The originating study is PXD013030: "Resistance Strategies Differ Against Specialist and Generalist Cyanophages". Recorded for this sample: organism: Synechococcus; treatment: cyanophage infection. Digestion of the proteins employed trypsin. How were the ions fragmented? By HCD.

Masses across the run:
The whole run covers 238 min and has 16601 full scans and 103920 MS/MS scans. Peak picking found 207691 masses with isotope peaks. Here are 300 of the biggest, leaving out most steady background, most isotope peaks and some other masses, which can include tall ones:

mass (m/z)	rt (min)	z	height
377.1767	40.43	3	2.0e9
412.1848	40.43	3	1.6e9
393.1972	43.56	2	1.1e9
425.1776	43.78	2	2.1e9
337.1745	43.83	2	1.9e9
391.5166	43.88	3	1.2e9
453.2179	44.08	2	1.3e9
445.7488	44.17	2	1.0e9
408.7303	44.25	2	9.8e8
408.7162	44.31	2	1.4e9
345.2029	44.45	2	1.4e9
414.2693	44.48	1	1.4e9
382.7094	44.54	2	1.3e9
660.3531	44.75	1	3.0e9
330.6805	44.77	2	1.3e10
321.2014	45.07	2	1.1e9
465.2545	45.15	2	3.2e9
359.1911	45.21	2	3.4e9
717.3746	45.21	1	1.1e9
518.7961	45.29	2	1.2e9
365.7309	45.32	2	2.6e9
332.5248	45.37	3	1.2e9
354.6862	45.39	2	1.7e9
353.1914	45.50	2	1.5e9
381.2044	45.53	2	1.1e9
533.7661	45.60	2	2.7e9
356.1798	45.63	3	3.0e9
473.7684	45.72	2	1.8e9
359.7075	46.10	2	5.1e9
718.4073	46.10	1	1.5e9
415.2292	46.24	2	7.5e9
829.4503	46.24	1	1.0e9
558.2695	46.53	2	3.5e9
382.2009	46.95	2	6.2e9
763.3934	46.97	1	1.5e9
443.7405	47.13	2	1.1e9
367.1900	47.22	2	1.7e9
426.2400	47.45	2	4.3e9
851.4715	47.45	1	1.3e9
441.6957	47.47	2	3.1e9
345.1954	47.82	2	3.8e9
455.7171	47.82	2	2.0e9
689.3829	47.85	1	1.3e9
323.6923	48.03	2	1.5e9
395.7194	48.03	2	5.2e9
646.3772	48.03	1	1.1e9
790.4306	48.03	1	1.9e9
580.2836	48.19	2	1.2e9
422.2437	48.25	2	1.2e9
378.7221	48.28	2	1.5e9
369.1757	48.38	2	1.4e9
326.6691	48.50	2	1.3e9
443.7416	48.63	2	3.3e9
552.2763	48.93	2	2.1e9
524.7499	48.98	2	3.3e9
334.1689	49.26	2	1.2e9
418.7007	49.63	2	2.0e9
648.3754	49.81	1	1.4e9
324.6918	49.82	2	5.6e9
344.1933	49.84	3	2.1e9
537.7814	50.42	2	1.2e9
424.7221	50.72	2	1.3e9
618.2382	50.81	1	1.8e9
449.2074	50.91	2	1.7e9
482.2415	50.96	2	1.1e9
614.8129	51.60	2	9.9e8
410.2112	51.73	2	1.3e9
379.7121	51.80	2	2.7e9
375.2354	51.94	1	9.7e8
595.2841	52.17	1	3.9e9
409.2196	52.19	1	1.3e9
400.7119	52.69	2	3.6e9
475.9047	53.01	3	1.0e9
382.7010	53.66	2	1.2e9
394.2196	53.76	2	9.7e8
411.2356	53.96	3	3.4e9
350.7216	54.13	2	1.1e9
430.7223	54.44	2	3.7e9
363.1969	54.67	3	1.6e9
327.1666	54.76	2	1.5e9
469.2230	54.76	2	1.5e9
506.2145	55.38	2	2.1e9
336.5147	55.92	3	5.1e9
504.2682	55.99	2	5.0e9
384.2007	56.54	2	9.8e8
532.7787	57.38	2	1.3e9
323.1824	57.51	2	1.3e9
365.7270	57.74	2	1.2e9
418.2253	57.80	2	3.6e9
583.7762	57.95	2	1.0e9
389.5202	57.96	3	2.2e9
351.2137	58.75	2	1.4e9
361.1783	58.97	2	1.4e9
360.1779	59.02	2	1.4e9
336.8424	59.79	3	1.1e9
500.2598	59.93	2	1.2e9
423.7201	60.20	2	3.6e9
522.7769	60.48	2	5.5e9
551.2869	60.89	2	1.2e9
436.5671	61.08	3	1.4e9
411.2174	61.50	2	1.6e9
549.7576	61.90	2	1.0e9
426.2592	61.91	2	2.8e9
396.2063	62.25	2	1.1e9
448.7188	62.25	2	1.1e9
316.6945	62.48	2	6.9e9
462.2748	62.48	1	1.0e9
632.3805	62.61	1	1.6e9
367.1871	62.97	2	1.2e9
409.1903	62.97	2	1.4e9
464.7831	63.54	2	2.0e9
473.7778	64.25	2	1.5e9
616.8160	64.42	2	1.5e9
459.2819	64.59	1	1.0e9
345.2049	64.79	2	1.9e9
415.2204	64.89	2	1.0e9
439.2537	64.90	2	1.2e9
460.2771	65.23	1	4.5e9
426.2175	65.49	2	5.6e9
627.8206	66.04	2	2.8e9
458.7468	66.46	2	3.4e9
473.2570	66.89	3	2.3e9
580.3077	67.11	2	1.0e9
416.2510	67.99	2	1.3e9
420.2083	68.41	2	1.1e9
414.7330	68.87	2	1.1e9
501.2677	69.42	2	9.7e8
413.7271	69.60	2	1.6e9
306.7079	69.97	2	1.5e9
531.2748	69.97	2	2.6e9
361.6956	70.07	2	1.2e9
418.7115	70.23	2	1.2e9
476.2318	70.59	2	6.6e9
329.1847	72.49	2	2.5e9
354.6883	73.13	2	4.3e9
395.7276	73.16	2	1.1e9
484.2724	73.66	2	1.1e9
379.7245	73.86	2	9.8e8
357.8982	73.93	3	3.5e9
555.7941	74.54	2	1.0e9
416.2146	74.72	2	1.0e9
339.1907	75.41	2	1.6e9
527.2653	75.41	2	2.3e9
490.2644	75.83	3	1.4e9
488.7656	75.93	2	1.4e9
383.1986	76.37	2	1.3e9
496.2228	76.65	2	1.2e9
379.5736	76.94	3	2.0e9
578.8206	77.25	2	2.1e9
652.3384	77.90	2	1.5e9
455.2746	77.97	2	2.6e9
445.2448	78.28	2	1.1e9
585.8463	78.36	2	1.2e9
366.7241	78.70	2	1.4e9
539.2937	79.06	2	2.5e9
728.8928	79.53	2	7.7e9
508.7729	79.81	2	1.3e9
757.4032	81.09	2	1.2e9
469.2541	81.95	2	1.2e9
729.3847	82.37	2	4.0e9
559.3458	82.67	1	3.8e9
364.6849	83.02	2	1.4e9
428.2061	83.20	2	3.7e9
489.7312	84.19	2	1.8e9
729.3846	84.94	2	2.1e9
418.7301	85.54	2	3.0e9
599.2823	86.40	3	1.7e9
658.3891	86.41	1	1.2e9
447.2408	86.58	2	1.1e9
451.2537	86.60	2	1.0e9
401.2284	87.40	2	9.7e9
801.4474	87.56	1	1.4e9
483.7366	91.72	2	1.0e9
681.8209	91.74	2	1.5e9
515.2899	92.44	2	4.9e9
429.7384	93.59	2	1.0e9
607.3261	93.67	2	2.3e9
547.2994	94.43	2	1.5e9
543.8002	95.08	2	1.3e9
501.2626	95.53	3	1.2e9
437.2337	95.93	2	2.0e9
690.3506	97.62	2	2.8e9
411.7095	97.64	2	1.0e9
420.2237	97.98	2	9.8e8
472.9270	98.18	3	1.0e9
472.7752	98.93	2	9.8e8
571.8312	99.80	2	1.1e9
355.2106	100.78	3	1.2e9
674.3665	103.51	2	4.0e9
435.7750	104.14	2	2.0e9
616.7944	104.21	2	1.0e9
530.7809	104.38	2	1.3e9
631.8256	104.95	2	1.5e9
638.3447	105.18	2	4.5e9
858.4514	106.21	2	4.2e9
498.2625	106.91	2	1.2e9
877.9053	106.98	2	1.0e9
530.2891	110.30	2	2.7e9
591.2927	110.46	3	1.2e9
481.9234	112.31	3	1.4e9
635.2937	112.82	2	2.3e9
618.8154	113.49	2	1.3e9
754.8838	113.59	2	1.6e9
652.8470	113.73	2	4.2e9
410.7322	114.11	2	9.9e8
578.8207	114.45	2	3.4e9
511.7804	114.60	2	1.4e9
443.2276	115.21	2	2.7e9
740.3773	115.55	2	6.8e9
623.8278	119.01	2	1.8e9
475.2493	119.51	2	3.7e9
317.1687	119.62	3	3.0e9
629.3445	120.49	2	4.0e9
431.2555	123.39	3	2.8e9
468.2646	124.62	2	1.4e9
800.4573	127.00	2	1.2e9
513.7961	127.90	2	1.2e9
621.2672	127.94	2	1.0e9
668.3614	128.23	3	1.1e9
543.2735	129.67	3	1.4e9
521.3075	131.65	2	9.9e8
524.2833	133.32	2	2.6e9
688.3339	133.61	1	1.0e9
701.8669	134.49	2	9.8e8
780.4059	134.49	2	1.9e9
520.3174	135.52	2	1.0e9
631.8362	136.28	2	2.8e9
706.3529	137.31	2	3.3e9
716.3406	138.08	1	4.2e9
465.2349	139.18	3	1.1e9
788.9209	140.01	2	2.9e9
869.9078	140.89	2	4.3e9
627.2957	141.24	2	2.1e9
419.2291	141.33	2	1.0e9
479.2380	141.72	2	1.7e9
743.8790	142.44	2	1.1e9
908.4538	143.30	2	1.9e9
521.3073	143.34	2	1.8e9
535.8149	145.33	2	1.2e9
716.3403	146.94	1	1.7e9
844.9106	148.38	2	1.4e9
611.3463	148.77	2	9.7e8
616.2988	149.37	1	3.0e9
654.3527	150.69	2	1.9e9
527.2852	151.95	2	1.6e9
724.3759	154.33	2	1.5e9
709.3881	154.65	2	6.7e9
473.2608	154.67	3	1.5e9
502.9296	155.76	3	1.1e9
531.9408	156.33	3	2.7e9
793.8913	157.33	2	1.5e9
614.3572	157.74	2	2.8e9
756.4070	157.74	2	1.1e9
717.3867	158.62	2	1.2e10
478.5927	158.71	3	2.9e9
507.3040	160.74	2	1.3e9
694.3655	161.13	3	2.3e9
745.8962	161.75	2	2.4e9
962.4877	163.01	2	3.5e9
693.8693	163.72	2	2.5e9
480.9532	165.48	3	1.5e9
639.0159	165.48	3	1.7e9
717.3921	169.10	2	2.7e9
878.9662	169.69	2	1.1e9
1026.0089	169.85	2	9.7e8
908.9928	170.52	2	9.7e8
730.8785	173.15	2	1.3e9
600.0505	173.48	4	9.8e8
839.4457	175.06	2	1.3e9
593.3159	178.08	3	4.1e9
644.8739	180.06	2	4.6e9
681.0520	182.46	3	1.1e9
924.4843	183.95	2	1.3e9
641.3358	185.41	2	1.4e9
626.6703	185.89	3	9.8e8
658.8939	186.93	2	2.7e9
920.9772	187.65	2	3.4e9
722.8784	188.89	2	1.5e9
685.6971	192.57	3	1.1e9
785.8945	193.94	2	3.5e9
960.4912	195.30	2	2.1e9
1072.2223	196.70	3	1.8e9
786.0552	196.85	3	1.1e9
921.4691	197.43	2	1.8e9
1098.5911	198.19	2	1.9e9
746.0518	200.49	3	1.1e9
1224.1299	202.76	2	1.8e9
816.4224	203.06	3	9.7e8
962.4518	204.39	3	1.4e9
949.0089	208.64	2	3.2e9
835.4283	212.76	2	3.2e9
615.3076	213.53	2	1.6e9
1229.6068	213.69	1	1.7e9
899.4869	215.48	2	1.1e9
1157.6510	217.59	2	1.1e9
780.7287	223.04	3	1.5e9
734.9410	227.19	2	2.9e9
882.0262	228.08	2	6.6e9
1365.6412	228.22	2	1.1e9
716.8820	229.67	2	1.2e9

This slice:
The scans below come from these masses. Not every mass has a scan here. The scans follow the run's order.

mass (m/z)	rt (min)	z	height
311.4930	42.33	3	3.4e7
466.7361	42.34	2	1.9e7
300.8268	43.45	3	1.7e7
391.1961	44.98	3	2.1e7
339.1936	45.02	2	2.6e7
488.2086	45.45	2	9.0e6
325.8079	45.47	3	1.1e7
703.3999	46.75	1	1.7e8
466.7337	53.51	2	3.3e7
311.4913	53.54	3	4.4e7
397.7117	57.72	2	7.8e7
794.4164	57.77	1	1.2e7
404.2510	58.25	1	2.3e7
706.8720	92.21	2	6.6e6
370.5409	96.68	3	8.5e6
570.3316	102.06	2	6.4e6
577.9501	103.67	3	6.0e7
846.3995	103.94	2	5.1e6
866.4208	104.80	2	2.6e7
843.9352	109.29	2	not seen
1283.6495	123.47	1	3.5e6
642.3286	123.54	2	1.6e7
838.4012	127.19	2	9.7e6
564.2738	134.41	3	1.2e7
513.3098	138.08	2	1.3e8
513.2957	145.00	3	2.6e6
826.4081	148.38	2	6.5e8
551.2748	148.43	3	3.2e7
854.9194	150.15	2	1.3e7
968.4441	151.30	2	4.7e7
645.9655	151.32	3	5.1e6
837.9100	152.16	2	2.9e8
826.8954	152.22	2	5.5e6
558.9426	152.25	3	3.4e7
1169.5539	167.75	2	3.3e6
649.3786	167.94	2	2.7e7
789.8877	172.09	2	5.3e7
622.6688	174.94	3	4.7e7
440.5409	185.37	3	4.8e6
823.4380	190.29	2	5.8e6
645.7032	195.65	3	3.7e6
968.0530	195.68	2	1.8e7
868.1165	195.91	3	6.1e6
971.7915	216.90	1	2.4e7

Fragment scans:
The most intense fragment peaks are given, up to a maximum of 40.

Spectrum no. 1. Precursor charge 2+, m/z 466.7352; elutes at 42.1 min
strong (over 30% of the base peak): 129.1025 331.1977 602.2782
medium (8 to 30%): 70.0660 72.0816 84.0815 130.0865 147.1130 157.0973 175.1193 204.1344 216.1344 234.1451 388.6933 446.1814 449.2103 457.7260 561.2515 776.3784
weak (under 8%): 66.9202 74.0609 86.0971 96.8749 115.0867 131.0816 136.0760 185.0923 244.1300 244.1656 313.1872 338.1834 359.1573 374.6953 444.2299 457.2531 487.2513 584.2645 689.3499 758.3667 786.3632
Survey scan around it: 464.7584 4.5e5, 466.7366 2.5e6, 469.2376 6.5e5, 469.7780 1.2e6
Best match: GVSKDDPSK
How sure: highly likely
Peak identities:
mz,ion
147.1130,y1
234.1451,y2
331.1977,y3
561.2515,y5
689.3499,y6
776.3784,y7
388.6933,y7 2+
157.0973,b2
244.1300,b3
487.2513,b5
602.2782,b6
786.3632,b8
130.0865,y1-NH3
313.1872,y3-H2O
758.3667,y7-H2O
584.2645,b6-H2O
129.1025,a2
216.1344,a3
185.0923,int(PS)
359.1573,int(KDD)
70.0660,Imm-P
72.0816,Imm-V
84.0815,Imm-K-NH3

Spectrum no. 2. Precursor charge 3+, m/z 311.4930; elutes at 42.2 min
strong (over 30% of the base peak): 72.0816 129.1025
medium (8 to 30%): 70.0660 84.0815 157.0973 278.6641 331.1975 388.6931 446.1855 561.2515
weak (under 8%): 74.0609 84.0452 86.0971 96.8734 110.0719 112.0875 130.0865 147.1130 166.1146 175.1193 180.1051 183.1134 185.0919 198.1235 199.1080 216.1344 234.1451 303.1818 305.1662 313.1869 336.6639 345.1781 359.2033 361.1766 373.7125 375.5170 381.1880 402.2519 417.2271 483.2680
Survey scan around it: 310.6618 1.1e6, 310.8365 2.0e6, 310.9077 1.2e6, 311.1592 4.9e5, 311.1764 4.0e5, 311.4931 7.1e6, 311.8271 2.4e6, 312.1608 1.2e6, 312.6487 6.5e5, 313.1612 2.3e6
Same neutral mass as scan 1, at another charge and at about the same time. The peaks in common include scan 1's b2, y1, y2, y3, y5 and y7 2+.
Best match: GVSKDDPSK
How sure: highly likely
Peak identities:
mz,ion
147.1130,y1
74.0609,y1 2+
234.1451,y2
331.1975,y3
561.2515,y5
345.1781,y6 2+
388.6931,y7 2+
157.0973,b2
130.0865,y1-NH3
313.1869,y3-H2O
336.6639,y6-NH3 2+
129.1025,a2
216.1344,a3
185.0919,int(PS)
446.1855,int(SKDD)
70.0660,Imm-P
72.0816,Imm-V
84.0815,Imm-K-NH3

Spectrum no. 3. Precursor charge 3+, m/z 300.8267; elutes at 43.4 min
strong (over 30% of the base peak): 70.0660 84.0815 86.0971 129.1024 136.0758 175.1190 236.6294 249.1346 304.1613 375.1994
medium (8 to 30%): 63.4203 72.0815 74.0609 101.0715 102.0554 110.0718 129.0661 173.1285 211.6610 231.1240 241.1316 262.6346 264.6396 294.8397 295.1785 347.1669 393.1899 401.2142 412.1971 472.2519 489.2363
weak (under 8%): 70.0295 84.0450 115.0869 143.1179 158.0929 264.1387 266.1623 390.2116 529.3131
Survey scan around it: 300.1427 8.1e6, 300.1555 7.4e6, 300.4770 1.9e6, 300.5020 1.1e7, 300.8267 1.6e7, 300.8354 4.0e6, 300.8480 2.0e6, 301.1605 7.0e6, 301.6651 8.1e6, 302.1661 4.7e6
Best match: KHYPAER
How sure: highly likely
Peak identities:
mz,ion
175.1190,y1
304.1613,y2
375.1994,y3
472.2519,y4
236.6294,y4 2+
266.1623,b2
158.0929,y1-NH3
249.1346,b2-NH3
412.1971,b3-NH3
70.0660,Imm-P
84.0450,Imm-E-H2O
84.0815,Imm-K-NH3
102.0554,Imm-E
110.0718,Imm-H
136.0758,Imm-Y

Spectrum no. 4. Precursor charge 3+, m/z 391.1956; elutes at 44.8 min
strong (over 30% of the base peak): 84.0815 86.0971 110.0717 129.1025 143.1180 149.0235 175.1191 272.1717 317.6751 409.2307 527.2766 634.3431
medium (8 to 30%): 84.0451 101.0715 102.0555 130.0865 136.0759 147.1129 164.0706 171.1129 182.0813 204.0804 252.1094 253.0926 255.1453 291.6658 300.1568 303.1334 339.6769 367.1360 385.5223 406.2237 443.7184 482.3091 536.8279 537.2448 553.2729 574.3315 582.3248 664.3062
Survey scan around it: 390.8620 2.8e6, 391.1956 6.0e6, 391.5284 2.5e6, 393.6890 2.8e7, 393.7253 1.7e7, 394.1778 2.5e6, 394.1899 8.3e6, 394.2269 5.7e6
Best match: GINHDPQHPR isolated at M+1
How sure: more likely than not
Runners-up: GIN(+0.98)HDPQHPR, less likely
The 1 Da shift has two readings: isotope or deamidation.
Peak identities under the best match:
mz,ion
175.1191,y1
272.1717,y2
409.2307,y3
634.3431,y5
317.6751,y5 2+
443.7184,y7 2+
171.1129,b2
537.2448,b5
255.1453,y2-NH3
143.1180,a2
252.1094,int(NH)
253.0926,int(HD)
367.1360,int(NHD)
84.0451,Imm-Q-NH3
86.0971,Imm-L/I
101.0715,Imm-Q
110.0717,Imm-H

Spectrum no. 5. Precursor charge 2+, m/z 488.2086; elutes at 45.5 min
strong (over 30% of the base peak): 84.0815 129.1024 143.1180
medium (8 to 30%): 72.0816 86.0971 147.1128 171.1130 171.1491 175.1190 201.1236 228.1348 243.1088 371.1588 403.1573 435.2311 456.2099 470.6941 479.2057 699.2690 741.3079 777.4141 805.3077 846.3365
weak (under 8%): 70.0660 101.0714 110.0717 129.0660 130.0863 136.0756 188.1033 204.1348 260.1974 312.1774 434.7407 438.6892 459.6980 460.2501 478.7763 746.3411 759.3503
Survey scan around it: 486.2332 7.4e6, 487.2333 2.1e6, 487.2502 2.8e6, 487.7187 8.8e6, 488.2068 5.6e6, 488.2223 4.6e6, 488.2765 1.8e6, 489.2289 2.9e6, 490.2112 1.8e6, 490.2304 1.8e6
Best match: GLGC(+57.02)M(+15.99)EHR
How sure: highly likely
Peak identities:
mz,ion
175.1190,y1
312.1774,y2
805.3077,y6
403.1573,y6 2+
459.6980,y7 2+
171.1130,b2
228.1348,b3
741.3079,y6-CH4SO
371.1588,y6-CH4SO 2+
143.1180,a2
456.2099,p-CH4SO 2+
479.2057,p-H2O 2+
86.0971,Imm-L/I
110.0717,Imm-H

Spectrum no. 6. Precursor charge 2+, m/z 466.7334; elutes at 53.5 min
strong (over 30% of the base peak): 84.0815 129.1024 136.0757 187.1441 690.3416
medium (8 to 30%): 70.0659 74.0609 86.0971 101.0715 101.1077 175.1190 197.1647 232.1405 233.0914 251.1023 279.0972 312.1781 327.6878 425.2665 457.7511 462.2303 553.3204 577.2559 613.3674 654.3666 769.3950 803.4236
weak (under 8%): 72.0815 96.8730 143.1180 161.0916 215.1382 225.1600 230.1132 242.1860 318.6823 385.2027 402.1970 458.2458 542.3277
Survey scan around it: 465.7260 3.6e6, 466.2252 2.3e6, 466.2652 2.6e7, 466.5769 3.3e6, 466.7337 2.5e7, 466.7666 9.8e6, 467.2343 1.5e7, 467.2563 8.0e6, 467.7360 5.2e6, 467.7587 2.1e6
Best match: YDTQIHR
How sure: almost certain
Peak identities:
mz,ion
175.1190,y1
312.1781,y2
425.2665,y3
553.3204,y4
654.3666,y5
327.6878,y5 2+
769.3950,y6
385.2027,y6 2+
279.0972,b2
318.6823,y5-H2O 2+
251.1023,a2
74.0609,Imm-T
86.0971,Imm-L/I
101.0715,Imm-Q
136.0757,Imm-Y

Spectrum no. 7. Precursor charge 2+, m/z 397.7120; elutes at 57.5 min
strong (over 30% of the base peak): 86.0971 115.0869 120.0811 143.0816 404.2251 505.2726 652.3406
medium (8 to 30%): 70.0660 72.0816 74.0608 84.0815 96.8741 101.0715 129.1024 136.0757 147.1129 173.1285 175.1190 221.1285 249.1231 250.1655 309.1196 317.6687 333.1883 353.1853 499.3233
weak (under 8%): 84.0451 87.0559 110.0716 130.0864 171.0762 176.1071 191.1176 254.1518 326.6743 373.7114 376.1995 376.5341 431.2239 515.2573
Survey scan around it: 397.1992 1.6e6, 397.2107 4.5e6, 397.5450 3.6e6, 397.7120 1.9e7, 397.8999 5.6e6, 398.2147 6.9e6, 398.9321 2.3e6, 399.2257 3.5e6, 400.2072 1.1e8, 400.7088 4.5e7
Best match: AAFTASAR
How sure: almost certain
Peak identities:
mz,ion
175.1190,y1
333.1883,y3
404.2251,y4
505.2726,y5
652.3406,y6
326.6743,y6 2+
143.0816,b2
317.6687,y6-H2O 2+
353.1853,y7-H2O 2+
115.0869,a2
221.1285,int(FT-CO)
249.1231,int(FT)
74.0608,Imm-T
120.0811,Imm-F

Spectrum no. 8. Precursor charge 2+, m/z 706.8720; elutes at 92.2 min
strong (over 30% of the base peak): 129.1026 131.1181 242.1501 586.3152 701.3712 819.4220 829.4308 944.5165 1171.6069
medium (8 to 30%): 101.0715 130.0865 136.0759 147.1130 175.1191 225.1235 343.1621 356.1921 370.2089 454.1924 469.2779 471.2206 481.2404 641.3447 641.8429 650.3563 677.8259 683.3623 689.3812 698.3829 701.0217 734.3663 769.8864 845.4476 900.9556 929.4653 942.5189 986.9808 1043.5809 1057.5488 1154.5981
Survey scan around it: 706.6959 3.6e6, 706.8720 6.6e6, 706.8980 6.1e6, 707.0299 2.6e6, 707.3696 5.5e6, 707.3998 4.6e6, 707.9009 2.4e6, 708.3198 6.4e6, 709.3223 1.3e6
Best match: LQNDIQPW(+15.99)QVR
How sure: more likely than not
Runners-up: LQNDIQP(+15.99)WQVR, less likely
Positional isomers that this scan does not fully resolve.
Peak identities under the best match:
mz,ion
175.1191,y1
701.3712,y5
829.4308,y6
942.5189,y7
1057.5488,y8
242.1501,b2
356.1921,b3
471.2206,b4
225.1235,b2-NH3
454.1924,b4-NH3
343.1621,int(NDI)
101.0715,Imm-Q

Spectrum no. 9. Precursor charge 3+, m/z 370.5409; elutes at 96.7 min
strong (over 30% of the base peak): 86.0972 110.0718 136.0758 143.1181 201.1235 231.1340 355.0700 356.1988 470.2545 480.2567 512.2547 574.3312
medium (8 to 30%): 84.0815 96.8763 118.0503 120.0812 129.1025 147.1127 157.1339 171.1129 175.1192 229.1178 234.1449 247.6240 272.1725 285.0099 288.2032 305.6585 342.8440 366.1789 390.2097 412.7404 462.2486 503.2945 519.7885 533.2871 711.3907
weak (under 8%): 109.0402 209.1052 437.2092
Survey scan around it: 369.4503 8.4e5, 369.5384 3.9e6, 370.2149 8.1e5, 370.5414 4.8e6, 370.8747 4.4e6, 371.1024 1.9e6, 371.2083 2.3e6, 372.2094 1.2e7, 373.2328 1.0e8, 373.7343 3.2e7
Best match: AVDLHALSQR
How sure: almost certain
Peak identities:
mz,ion
175.1192,y1
390.2097,y3
503.2945,y4
574.3312,y5
711.3907,y6
356.1988,y6 2+
412.7404,y7 2+
470.2545,y8 2+
519.7885,y9 2+
171.1129,b2
143.1181,a2
201.1235,int(LS)
209.1052,int(HA)
229.1178,int(DL)
366.1789,int(DLH)
86.0972,Imm-L/I
110.0718,Imm-H

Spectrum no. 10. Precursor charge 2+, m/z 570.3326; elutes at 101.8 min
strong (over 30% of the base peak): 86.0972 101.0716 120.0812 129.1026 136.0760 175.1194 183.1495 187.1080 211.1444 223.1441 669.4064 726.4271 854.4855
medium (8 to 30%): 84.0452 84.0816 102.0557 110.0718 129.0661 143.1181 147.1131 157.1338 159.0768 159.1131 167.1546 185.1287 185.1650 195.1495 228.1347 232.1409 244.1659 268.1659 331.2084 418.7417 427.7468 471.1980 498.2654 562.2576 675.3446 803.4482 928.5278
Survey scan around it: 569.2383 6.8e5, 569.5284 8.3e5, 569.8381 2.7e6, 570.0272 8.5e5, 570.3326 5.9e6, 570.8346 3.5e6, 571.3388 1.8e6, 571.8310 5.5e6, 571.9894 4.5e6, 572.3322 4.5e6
Best match: VSVQGPQLVGR
How sure: almost certain
Peak identities:
mz,ion
175.1194,y1
232.1409,y2
331.2084,y3
669.4064,y6
726.4271,y7
854.4855,y8
427.7468,y8 2+
187.1080,b2
268.1659,b3-H2O
159.1131,a2
228.1347,int(VQ)
84.0452,Imm-Q-NH3
86.0972,Imm-L/I
101.0716,Imm-Q

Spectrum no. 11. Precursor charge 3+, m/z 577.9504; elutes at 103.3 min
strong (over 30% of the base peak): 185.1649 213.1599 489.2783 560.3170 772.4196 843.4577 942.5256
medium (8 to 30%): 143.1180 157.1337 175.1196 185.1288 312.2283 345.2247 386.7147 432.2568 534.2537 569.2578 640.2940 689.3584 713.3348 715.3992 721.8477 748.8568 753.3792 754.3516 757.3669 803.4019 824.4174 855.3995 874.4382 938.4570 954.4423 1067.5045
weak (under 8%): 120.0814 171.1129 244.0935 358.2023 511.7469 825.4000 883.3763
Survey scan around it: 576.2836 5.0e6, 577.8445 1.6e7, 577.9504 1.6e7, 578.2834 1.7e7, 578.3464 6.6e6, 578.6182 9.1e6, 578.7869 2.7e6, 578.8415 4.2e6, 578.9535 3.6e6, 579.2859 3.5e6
Best match: (+57.02)-LAGELMDAANEAGSAVR
How sure: less likely
Runners-up: LAGELM(+57.02)DAANEAGSAVR, less likely; LAGELMD(+57.02)AANEAGSAVR, less likely; LAGE(+57.02)LMDAANEAGSAVR, less likely
Positional isomers that this scan does not fully resolve.
Peak identities under the best match:
mz,ion
175.1196,y1
345.2247,y3
432.2568,y4
489.2783,y5
560.3170,y6
689.3584,y7
803.4019,y8
874.4382,y9
171.1129,b1
143.1180,a1

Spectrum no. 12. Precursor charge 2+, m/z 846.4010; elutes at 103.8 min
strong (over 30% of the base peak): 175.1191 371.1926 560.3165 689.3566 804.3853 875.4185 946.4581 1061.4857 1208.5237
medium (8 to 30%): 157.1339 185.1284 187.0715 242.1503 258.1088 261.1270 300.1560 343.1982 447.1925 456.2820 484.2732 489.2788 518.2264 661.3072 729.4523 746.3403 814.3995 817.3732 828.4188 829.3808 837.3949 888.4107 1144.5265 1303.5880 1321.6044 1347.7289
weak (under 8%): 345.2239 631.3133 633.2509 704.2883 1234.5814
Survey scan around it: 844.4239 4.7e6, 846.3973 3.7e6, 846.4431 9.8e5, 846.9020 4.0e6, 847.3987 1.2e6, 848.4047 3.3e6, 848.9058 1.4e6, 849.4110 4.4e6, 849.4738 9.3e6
Best match: LAGELM(+15.99)DAAN(+0.98)EAGSAVR
How sure: almost certain
Peak identities:
mz,ion
175.1191,y1
345.2239,y3
489.2788,y5
560.3165,y6
689.3566,y7
804.3853,y8
875.4185,y9
946.4581,y10
1061.4857,y11
1208.5237,y12
1321.6044,y13
661.3072,y13 2+
185.1284,b2
242.1503,b3
371.1926,b4
484.2732,b5
631.3133,b6
746.3403,b7
817.3732,b8
888.4107,b9
1144.5265,y12-CH4SO
1303.5880,y13-H2O
157.1339,a2
343.1982,a4
456.2820,a5
814.3995,p-CH4SO 2+
837.3949,p-H2O 2+
187.0715,int(GE)
258.1088,int(AGE)
261.1270,int(LM(+15.99))
300.1560,int(GEL)
447.1925,int(GELM(+15.99))

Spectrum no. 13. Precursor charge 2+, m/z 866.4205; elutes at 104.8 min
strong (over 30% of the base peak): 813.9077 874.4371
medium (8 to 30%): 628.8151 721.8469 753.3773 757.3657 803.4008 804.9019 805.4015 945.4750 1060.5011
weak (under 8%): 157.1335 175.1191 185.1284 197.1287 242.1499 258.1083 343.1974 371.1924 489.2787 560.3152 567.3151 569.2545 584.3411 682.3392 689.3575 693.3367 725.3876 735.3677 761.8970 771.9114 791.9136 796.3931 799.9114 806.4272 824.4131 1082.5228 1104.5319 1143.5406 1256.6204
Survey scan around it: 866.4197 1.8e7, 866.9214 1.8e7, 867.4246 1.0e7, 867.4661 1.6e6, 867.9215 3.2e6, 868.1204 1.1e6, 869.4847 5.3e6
Best match: unknown

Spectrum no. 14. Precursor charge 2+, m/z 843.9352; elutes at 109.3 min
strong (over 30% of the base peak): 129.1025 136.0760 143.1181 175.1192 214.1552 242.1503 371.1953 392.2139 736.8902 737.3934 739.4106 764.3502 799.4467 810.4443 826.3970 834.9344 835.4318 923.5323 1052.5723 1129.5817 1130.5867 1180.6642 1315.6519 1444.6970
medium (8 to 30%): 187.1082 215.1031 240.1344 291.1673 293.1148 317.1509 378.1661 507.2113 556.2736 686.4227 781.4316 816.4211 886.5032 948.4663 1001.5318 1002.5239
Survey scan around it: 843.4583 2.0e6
Best match: DVYEKEIAPHLTSGK
How sure: highly likely
Peak identities:
mz,ion
291.1673,y3
392.2139,y4
739.4106,y7
810.4443,y8
923.5323,y9
1052.5723,y10
1180.6642,y11
736.8902,y13 2+
215.1031,b2
378.1661,b3
507.2113,b4
764.3502,b6
948.4663,b8
129.1025,y1-H2O
187.1082,a2
834.9344,p-H2O 2+
835.4318,p-NH3 2+
293.1148,int(YE)
136.0760,Imm-Y
737.3934,y13 2+ isotope

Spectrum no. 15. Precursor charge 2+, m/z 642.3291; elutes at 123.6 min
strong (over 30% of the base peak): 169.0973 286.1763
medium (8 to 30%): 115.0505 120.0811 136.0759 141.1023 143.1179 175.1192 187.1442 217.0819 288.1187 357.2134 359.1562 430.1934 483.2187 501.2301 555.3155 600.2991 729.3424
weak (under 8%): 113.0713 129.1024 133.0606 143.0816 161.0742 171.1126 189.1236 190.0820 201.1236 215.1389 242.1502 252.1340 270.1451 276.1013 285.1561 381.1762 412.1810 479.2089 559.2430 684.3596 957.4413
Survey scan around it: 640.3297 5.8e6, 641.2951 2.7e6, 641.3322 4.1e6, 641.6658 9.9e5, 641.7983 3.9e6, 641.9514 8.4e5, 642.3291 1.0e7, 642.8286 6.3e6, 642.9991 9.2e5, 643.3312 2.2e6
Best match: TDAAAAVEPTAPAV
How sure: almost certain
Peak identities:
mz,ion
189.1236,y2
286.1763,y3
357.2134,y4
555.3155,y6
684.3596,y7
217.0819,b2
288.1187,b3
359.1562,b4
430.1934,b5
501.2301,b6
600.2991,b7
729.3424,b8
171.1126,y2-H2O
412.1810,b5-H2O
483.2187,b6-H2O
141.1023,int(AP-CO)
143.0816,int(AA)
169.0973,int(AP)
242.1502,int(AAV)
252.1340,int(PTA-H2O)
270.1451,int(PTA)
285.1561,int(AAAA)

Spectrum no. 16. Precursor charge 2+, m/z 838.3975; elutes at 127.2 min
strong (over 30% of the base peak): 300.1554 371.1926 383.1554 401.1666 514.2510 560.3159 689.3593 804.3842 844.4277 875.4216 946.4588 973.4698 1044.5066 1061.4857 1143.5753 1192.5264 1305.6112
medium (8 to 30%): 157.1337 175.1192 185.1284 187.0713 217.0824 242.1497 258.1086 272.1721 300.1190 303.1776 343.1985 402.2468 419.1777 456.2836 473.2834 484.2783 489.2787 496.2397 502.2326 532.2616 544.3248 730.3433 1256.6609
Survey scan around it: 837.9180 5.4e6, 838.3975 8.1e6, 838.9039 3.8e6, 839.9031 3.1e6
Relative to scan 12, the neutral mass is about 16.01 Da lighter. The peaks in common include that scan's y1, y5, y6, y7, y8, y9, y10 and y11. Shifted by that mass: that scan's b7 to 730.3433, y12 to 1192.5264, y13 to 1305.6112.
Best match: LAGELMDAAN(+0.98)EAGSAVR
How sure: highly likely
Peak identities:
mz,ion
175.1192,y1
489.2787,y5
560.3159,y6
689.3593,y7
804.3842,y8
875.4216,y9
946.4588,y10
1061.4857,y11
1192.5264,y12
1305.6112,y13
185.1284,b2
242.1497,b3
371.1926,b4
484.2783,b5
730.3433,b7
157.1337,a2
343.1985,a4
456.2836,a5
187.0713,int(GE)
258.1086,int(AGE)
300.1554,int(GEL)

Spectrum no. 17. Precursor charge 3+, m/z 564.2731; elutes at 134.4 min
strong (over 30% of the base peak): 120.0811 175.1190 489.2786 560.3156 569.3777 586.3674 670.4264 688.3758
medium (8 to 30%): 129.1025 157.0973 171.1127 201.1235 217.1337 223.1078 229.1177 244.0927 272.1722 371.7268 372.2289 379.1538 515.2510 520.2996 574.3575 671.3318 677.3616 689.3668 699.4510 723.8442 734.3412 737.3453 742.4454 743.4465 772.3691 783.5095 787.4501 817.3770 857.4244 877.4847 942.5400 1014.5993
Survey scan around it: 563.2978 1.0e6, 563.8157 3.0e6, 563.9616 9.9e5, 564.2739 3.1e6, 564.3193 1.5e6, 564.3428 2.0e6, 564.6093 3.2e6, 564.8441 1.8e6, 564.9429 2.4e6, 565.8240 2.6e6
Against scan 12, this peptide measures about 0.99 Da lighter. Shared peaks include that scan's b8, y1, y5 and y6.
Best match: LAGELM(+15.99)DAANEAGSAVR
How sure: highly likely
Peak identities:
mz,ion
175.1190,y1
489.2786,y5
560.3156,y6
817.3770,b8

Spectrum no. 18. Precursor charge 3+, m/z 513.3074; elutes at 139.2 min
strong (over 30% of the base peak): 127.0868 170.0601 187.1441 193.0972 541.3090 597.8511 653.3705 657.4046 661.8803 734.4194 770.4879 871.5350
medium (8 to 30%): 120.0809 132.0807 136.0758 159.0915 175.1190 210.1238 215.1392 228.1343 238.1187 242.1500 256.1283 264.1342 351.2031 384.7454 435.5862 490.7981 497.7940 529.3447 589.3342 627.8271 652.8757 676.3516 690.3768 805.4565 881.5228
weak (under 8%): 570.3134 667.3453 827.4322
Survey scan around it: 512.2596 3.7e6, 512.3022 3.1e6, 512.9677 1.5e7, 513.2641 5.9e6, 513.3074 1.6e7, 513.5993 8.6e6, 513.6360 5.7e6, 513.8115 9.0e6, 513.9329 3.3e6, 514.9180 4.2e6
Best match: TLQLSPELPLNRR isolated at M+1
How sure: highly likely
Peak identities:
mz,ion
175.1190,y1
384.7454,y6 2+
497.7940,y8 2+
541.3090,y9 2+
597.8511,y10 2+
661.8803,y11 2+
215.1392,b2
589.3342,y10-NH3 2+
652.8757,y11-H2O 2+
653.3705,y11-NH3 2+
187.1441,a2

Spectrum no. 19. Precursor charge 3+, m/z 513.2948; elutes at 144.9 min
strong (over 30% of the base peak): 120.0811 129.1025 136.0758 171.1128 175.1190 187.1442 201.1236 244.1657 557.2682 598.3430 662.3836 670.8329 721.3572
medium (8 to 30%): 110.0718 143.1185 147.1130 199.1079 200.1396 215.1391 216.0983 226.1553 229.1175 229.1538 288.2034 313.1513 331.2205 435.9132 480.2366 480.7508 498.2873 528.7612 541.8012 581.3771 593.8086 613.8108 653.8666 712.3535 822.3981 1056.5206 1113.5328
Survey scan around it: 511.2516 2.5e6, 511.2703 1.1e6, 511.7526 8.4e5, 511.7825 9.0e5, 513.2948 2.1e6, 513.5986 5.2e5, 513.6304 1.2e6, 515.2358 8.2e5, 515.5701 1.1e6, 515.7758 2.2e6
Best match: TLQLSPELPLN(+0.98)RR
How sure: highly likely
Peak identities:
mz,ion
175.1190,y1
331.2205,y2
498.2873,y8 2+
541.8012,y9 2+
598.3430,y10 2+
215.1391,b2
187.1442,a2

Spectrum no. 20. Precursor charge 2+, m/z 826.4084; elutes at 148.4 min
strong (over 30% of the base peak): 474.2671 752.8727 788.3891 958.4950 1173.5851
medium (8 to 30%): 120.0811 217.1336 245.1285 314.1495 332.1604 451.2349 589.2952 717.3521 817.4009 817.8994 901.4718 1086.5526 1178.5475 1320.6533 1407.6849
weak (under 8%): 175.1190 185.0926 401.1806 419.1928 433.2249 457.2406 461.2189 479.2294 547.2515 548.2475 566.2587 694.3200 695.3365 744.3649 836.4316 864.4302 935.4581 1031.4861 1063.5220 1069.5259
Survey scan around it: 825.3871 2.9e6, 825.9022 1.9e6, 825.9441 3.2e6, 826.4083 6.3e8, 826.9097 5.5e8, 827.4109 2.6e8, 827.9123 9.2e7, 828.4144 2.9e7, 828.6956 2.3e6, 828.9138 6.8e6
Best match: FPSFSQGLAQDPTTR
How sure: almost certain
Peak identities:
mz,ion
175.1190,y1
474.2671,y4
589.2952,y5
717.3521,y6
788.3891,y7
901.4718,y8
958.4950,y9
1086.5526,y10
1173.5851,y11
1320.6533,y12
1407.6849,y13
752.8727,y14 2+
245.1285,b2
332.1604,b3
479.2294,b4
566.2587,b5
694.3200,b6
864.4302,b8
935.4581,b9
1063.5220,b10
1178.5475,b11
457.2406,y4-NH3
1069.5259,y10-NH3
695.3365,y13-H2O 2+
744.3649,y14-NH3 2+
314.1495,b3-H2O
461.2189,b4-H2O
548.2475,b5-H2O
217.1336,a2
451.2349,a4
836.4316,a8
817.4009,p-H2O 2+
817.8994,p-NH3 2+
185.0926,int(PS)
419.1928,int(PSFS)
547.2515,int(PSFSQ)
120.0811,Imm-F

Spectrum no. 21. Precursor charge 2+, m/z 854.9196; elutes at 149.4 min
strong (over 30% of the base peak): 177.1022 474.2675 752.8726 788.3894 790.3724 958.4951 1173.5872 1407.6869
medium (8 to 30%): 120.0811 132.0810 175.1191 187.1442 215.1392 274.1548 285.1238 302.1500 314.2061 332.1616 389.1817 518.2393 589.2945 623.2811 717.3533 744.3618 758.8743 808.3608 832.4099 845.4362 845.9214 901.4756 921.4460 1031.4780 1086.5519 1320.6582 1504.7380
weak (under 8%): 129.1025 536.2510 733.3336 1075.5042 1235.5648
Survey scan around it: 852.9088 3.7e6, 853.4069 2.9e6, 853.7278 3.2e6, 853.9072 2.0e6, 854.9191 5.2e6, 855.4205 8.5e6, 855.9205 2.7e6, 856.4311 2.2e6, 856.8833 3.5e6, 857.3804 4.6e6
Compared with scan 20, this peptide measures about 57.02 Da heavier. Recurring here: scan 20's y7, y8, y9, y10, y11, y12, y13 and y14 2+. Moved by the same mass: that scan's b2 to 302.1500, b3 to 389.1817, b4 to 536.2510, b5 to 623.2811, b8 to 921.4460.
Best match: (+57.02)-FPSFSQGLAQDPTTR
How sure: more likely than not
Peak identities:
mz,ion
175.1191,y1
474.2675,y4
589.2945,y5
717.3533,y6
788.3894,y7
901.4756,y8
958.4951,y9
1086.5519,y10
1173.5872,y11
1320.6582,y12
1407.6869,y13
1504.7380,y14
752.8726,y14 2+
302.1500,b2
389.1817,b3
536.2510,b4
623.2811,b5
808.3608,b7
921.4460,b8
1235.5648,b11
744.3618,y14-NH3 2+
518.2393,b4-H2O
733.3336,b6-H2O
177.1022,a1
274.1548,a2
332.1616,int(PSF)
120.0811,Imm-F

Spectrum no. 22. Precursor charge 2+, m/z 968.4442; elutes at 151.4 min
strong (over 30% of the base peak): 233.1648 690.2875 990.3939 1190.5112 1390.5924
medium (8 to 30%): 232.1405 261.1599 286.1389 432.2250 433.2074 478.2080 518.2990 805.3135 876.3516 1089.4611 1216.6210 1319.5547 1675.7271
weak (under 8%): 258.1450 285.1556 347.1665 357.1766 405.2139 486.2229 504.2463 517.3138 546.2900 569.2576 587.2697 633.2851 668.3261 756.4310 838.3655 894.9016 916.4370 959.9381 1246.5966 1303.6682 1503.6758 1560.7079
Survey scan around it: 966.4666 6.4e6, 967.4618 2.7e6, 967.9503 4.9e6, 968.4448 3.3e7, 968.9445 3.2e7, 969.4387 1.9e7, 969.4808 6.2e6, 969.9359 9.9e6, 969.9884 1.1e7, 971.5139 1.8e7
Best match: FIN(+0.98)GIAETVNADPDMDGR
How sure: almost certain
Peak identities:
mz,ion
232.1405,y2
347.1665,y3
478.2080,y4
690.2875,y6
805.3135,y7
876.3516,y8
990.3939,y9
1089.4611,y10
1190.5112,y11
1319.5547,y12
1390.5924,y13
1503.6758,y14
1560.7079,y15
1675.7271,y16
838.3655,y16 2+
894.9016,y17 2+
261.1599,b2
433.2074,b4
546.2900,b5
1246.5966,b12
233.1648,a2
405.2139,a4
518.2990,a5
285.1556,int(VNA)
286.1389,int(IN(+0.98)G)
357.1766,int(N(+0.98)GIA)

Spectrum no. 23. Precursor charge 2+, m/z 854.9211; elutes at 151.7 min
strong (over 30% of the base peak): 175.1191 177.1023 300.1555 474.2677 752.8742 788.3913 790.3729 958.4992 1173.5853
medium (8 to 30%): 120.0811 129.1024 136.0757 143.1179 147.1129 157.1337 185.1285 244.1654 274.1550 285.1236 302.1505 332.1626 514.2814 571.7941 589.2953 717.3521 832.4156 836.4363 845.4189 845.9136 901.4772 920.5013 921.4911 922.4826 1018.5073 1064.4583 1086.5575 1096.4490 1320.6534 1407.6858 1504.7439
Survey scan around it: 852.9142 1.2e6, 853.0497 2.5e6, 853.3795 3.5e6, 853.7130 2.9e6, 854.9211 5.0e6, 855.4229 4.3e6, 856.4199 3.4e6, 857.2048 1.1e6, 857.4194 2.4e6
Compared with scan 20, the neutral mass is about 57.03 Da heavier. Recurring here: scan 20's y7, y8, y9, y10, y11, y12, y13 and y14 2+. Shifted by that mass: scan 20's b2 to 302.1505.
Best match: (+57.02)-FPSFSQGLAQDPTTR
How sure: more likely than not
Peak identities:
mz,ion
175.1191,y1
474.2677,y4
589.2953,y5
717.3521,y6
788.3913,y7
901.4772,y8
958.4992,y9
1086.5575,y10
1173.5853,y11
1320.6534,y12
1407.6858,y13
1504.7439,y14
752.8742,y14 2+
302.1505,b2
177.1023,a1
274.1550,a2
845.9136,p-H2O 2+
157.1337,int(LA-CO)
185.1285,int(LA)
300.1555,int(PTT)
332.1626,int(PSF)
120.0811,Imm-F

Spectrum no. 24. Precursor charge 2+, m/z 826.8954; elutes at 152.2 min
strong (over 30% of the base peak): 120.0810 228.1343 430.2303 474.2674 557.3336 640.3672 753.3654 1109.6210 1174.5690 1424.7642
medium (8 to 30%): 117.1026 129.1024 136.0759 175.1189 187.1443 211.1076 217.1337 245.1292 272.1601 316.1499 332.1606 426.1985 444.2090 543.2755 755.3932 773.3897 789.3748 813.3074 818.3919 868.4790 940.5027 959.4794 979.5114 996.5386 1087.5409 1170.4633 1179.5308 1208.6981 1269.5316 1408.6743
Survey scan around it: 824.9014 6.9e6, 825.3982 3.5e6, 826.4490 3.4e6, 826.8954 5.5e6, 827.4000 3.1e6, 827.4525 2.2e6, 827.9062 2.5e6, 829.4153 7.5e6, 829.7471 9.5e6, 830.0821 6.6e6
Relative to scan 20, the neutral mass is about 0.97 Da heavier. Recurring here: that scan's b2, b3, y1 and y4. Shifted by that mass: scan 20's b11 to 1179.5308, y7 to 789.3748, y9 to 959.4794, y10 to 1087.5409, y11 to 1174.5690.
Best match: FPSFSQGLAQ(+0.98)DPTTR
How sure: highly likely
Peak identities:
mz,ion
175.1189,y1
474.2674,y4
789.3748,y7
959.4794,y9
1087.5409,y10
1174.5690,y11
1408.6743,y13
753.3654,y14 2+
245.1292,b2
332.1606,b3
1179.5308,b11
217.1337,a2
818.3919,p-NH3 2+
120.0810,Imm-F

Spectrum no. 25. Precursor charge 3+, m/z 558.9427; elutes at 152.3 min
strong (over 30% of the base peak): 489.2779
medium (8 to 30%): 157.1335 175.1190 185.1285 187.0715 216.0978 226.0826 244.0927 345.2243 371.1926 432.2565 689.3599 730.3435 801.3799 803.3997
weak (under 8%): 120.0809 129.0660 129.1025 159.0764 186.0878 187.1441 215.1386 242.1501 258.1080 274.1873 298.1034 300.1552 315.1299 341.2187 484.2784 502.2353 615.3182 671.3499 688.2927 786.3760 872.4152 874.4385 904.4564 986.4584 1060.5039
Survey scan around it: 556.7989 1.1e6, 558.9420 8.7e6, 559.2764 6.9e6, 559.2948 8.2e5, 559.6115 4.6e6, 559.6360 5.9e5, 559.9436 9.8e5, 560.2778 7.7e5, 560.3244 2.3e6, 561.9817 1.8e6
Relative to scan 16, this peptide measures about 0.97 Da lighter. Shared peaks include that scan's b2, b3, b4, b5, b7, y1, y5 and y7. Shifted by that mass: that scan's y8 to 803.3997, y9 to 874.4385, y11 to 1060.5039.
Best match: LAGELMDAANEAGSAVR
How sure: almost certain
Peak identities:
mz,ion
175.1190,y1
274.1873,y2
345.2243,y3
432.2565,y4
489.2779,y5
689.3599,y7
803.3997,y8
874.4385,y9
1060.5039,y11
185.1285,b2
242.1501,b3
371.1926,b4
484.2784,b5
615.3182,b6
730.3435,b7
801.3799,b8
872.4152,b9
986.4584,b10
671.3499,y7-H2O
786.3760,y8-NH3
157.1335,a2
129.0660,int(AG)
159.0764,int(SA)
186.0878,int(AN)
187.0715,int(GE)
216.0978,int(AGS)
226.0826,int(NE-H2O)
244.0927,int(NE)
258.1080,int(AGE)
300.1552,int(GEL)
315.1299,int(ANE)

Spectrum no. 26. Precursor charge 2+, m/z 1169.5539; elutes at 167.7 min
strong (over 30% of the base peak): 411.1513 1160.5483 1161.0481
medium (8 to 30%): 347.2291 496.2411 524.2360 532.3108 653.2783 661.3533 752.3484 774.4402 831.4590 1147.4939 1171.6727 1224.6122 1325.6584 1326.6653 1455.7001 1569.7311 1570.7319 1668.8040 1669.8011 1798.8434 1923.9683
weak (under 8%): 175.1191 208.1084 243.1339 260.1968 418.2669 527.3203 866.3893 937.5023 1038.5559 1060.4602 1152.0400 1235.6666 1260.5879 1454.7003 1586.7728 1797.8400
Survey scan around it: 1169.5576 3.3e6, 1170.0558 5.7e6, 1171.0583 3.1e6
Best match: QPSDLEVDETGETYLENASLK
How sure: almost certain
Peak identities:
mz,ion
260.1968,y2
347.2291,y3
418.2669,y4
532.3108,y5
661.3533,y6
774.4402,y7
937.5023,y8
1038.5559,y9
1224.6122,y11
1325.6584,y12
1454.7003,y13
1569.7311,y14
1668.8040,y15
1797.8400,y16
208.1084,b2-H2O
411.1513,b4-NH3
524.2360,b5-NH3
653.2783,b6-NH3
752.3484,b7-NH3
866.3893,b8-H2O
1160.5483,p-H2O 2+
1161.0481,p-NH3 2+
243.1339,int(LE)
1326.6653,y12 isotope
1455.7001,y13 isotope
1570.7319,y14 isotope
1669.8011,y15 isotope
1798.8434,y16 isotope

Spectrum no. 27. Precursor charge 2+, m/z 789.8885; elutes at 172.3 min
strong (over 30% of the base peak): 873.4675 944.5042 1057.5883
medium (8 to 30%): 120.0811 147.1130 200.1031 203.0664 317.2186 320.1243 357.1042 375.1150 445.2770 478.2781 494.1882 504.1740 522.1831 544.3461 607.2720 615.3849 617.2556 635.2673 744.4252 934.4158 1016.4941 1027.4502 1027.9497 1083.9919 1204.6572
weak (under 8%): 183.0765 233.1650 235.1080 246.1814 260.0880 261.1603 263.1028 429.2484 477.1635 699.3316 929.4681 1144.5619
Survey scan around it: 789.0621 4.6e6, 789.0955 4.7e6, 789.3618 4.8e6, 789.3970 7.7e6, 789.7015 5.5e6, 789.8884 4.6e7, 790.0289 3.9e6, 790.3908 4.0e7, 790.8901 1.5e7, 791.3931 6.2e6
Best match: SDGDFLAEEAVQAVK
How sure: almost certain
Peak identities:
mz,ion
147.1130,y1
246.1814,y2
317.2186,y3
445.2770,y4
544.3461,y5
615.3849,y6
744.4252,y7
873.4675,y8
944.5042,y9
1057.5883,y10
1204.6572,y11
203.0664,b2
260.0880,b3
375.1150,b4
522.1831,b5
635.2673,b6
357.1042,b4-H2O
504.1740,b5-H2O
617.2556,b6-H2O
494.1882,a5
607.2720,a6
200.1031,int(QA)
233.1650,int(FL-CO)
235.1080,int(DF-CO)
261.1603,int(FL)
263.1028,int(DF)
320.1243,int(GDF)
120.0811,Imm-F

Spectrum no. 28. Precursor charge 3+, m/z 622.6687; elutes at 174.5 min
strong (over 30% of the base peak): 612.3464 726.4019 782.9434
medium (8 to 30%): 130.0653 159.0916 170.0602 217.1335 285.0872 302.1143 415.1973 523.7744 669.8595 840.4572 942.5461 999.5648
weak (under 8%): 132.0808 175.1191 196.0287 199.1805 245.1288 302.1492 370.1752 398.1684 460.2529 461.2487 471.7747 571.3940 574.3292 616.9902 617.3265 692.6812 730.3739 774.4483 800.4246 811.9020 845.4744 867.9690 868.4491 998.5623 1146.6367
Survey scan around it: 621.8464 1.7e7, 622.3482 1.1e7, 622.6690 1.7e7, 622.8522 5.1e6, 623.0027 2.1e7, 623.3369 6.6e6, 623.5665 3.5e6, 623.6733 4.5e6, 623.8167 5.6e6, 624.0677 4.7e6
Best match: WDIIDPARVPEIASQR
How sure: almost certain
Peak identities:
mz,ion
175.1191,y1
461.2487,y4
574.3292,y5
800.4246,y7
612.3464,y11 2+
669.8595,y12 2+
726.4019,y13 2+
782.9434,y14 2+
840.4572,y15 2+
302.1143,b2
415.1973,b3
616.9902,p-NH3 3+
159.0916,Imm-W
617.3265,p-NH3 3+ isotope

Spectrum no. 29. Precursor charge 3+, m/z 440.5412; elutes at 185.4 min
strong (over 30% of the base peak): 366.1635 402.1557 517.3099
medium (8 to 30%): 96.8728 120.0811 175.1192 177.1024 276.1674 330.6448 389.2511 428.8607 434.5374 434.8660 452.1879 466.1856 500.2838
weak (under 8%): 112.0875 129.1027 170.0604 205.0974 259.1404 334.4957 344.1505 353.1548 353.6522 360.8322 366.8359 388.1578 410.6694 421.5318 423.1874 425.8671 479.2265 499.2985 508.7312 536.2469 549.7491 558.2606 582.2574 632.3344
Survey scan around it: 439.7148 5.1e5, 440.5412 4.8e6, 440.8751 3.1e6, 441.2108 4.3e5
Best match: GFNAFIDQITR plus a calcium ion in place of two protons (+37.947 Da), site not determined
How sure: highly likely
Peak identities:
mz,ion
175.1192,y1
276.1674,y2
389.2511,y3
517.3099,y4
334.4957,y8 3+
558.2606,y9 2+
421.5318,y10 3+
205.0974,b2
259.1404,y2-NH3
499.2985,y4-H2O
500.2838,y4-NH3
549.7491,y9-NH3 2+
177.1024,a2
434.5374,p-H2O 3+
434.8660,p-NH3 3+
112.0875,Imm-R-NH3
120.0811,Imm-F

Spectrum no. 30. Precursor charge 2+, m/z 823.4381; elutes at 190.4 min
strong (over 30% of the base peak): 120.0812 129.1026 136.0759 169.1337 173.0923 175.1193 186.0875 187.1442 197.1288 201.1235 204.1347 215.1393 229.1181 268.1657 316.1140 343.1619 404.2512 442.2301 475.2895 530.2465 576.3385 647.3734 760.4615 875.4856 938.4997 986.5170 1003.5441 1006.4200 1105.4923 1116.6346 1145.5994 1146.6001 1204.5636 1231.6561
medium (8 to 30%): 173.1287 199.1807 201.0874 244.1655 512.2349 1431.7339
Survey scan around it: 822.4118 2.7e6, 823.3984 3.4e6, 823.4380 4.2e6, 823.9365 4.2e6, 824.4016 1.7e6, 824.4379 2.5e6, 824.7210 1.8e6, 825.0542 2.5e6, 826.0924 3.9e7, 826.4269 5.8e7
Best match: unknown

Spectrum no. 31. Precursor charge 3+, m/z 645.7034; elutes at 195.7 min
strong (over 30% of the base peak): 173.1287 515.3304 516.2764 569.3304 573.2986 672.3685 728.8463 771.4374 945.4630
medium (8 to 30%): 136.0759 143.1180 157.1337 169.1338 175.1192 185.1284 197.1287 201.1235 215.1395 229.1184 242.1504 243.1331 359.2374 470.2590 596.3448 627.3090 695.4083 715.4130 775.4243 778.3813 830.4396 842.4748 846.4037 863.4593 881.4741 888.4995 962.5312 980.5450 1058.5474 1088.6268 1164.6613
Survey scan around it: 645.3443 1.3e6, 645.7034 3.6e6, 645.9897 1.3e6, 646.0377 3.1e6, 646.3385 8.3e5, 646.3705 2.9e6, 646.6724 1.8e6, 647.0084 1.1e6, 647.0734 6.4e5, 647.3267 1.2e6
Best match: LDLQVPAGSVLAVVGPSGAGK
How sure: almost certain
Peak identities:
mz,ion
516.2764,y6
573.2986,y7
672.3685,y8
771.4374,y9
842.4748,y10
229.1184,b2
470.2590,b4
569.3304,b5
881.4741,b9
980.5450,b10
1164.6613,b12
863.4593,b9-H2O
962.5312,b10-H2O
201.1235,a2
157.1337,int(LA-CO)
169.1338,int(VP-CO)
185.1284,int(LA)
197.1287,int(VP)
242.1504,int(LQ)

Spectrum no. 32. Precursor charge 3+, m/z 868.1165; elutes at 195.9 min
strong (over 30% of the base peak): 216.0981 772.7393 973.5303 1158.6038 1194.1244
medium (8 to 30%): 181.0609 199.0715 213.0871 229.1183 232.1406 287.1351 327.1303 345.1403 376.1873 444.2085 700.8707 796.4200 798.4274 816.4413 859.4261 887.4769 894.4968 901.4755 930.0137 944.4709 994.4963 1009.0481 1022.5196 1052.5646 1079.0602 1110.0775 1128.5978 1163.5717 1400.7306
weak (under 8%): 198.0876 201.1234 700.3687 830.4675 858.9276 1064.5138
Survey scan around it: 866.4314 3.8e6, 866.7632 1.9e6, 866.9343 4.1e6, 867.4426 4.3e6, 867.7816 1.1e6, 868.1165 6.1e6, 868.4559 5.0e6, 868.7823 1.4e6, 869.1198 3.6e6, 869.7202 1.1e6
Best match: SQAPDSASAQFYIALRPLPELDGR
How sure: highly likely
Peak identities:
mz,ion
232.1406,y2
830.4675,y14 2+
894.4968,y15 2+
930.0137,y16 2+
973.5303,y17 2+
1009.0481,y18 2+
1110.0775,y20 2+
1158.6038,y21 2+
772.7393,y21 3+
1194.1244,y22 2+
796.4200,y22 3+
216.0981,b2
287.1351,b3
1128.5978,b21 2+
198.0876,b2-H2O
199.0715,b2-NH3
201.1234,int(LD-CO)
213.0871,int(PD)
229.1183,int(LD)

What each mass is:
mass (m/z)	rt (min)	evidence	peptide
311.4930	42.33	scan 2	GVSKDDPSK
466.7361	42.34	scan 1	GVSKDDPSK
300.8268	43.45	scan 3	KHYPAER
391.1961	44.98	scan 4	GINHDPQHPR isolated at M+1 (uncertain)
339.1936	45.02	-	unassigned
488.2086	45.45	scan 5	GLGC(+57.02)M(+15.99)EHR
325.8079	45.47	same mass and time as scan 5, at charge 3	GLGC(+57.02)M(+15.99)EHR
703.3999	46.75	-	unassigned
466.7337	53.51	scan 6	YDTQIHR
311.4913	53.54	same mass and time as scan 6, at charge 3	YDTQIHR
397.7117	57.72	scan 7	AAFTASAR
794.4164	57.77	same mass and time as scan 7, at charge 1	AAFTASAR
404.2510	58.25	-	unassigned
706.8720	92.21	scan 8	LQNDIQPW(+15.99)QVR (uncertain)
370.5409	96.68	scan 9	AVDLHALSQR
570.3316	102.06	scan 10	VSVQGPQLVGR
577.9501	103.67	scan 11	(+57.02)-LAGELMDAANEAGSAVR (only a guess)
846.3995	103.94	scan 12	LAGELM(+15.99)DAAN(+0.98)EAGSAVR
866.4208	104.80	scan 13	unassigned
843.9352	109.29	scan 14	DVYEKEIAPHLTSGK
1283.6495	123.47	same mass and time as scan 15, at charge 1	TDAAAAVEPTAPAV
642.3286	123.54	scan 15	TDAAAAVEPTAPAV
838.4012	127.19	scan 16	LAGELMDAAN(+0.98)EAGSAVR
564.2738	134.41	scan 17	LAGELM(+15.99)DAANEAGSAVR
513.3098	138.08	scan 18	TLQLSPELPLNRR isolated at M+1
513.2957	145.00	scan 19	TLQLSPELPLN(+0.98)RR
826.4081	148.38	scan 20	FPSFSQGLAQDPTTR
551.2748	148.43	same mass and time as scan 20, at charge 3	FPSFSQGLAQDPTTR
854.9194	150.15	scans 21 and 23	(+57.02)-FPSFSQGLAQDPTTR (uncertain)
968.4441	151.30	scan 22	FIN(+0.98)GIAETVNADPDMDGR
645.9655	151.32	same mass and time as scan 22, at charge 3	FIN(+0.98)GIAETVNADPDMDGR
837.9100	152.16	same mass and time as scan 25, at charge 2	LAGELMDAANEAGSAVR
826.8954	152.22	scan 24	FPSFSQGLAQ(+0.98)DPTTR
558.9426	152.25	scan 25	LAGELMDAANEAGSAVR
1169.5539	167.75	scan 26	QPSDLEVDETGETYLENASLK
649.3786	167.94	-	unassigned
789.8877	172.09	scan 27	SDGDFLAEEAVQAVK
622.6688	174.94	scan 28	WDIIDPARVPEIASQR
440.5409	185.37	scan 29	GFNAFIDQITR with a calcium ion in place of two protons (+37.947 Da); the site is not settled
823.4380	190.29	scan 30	unassigned
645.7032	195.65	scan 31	LDLQVPAGSVLAVVGPSGAGK
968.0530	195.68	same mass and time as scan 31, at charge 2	LDLQVPAGSVLAVVGPSGAGK
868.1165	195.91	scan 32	SQAPDSASAQFYIALRPLPELDGR
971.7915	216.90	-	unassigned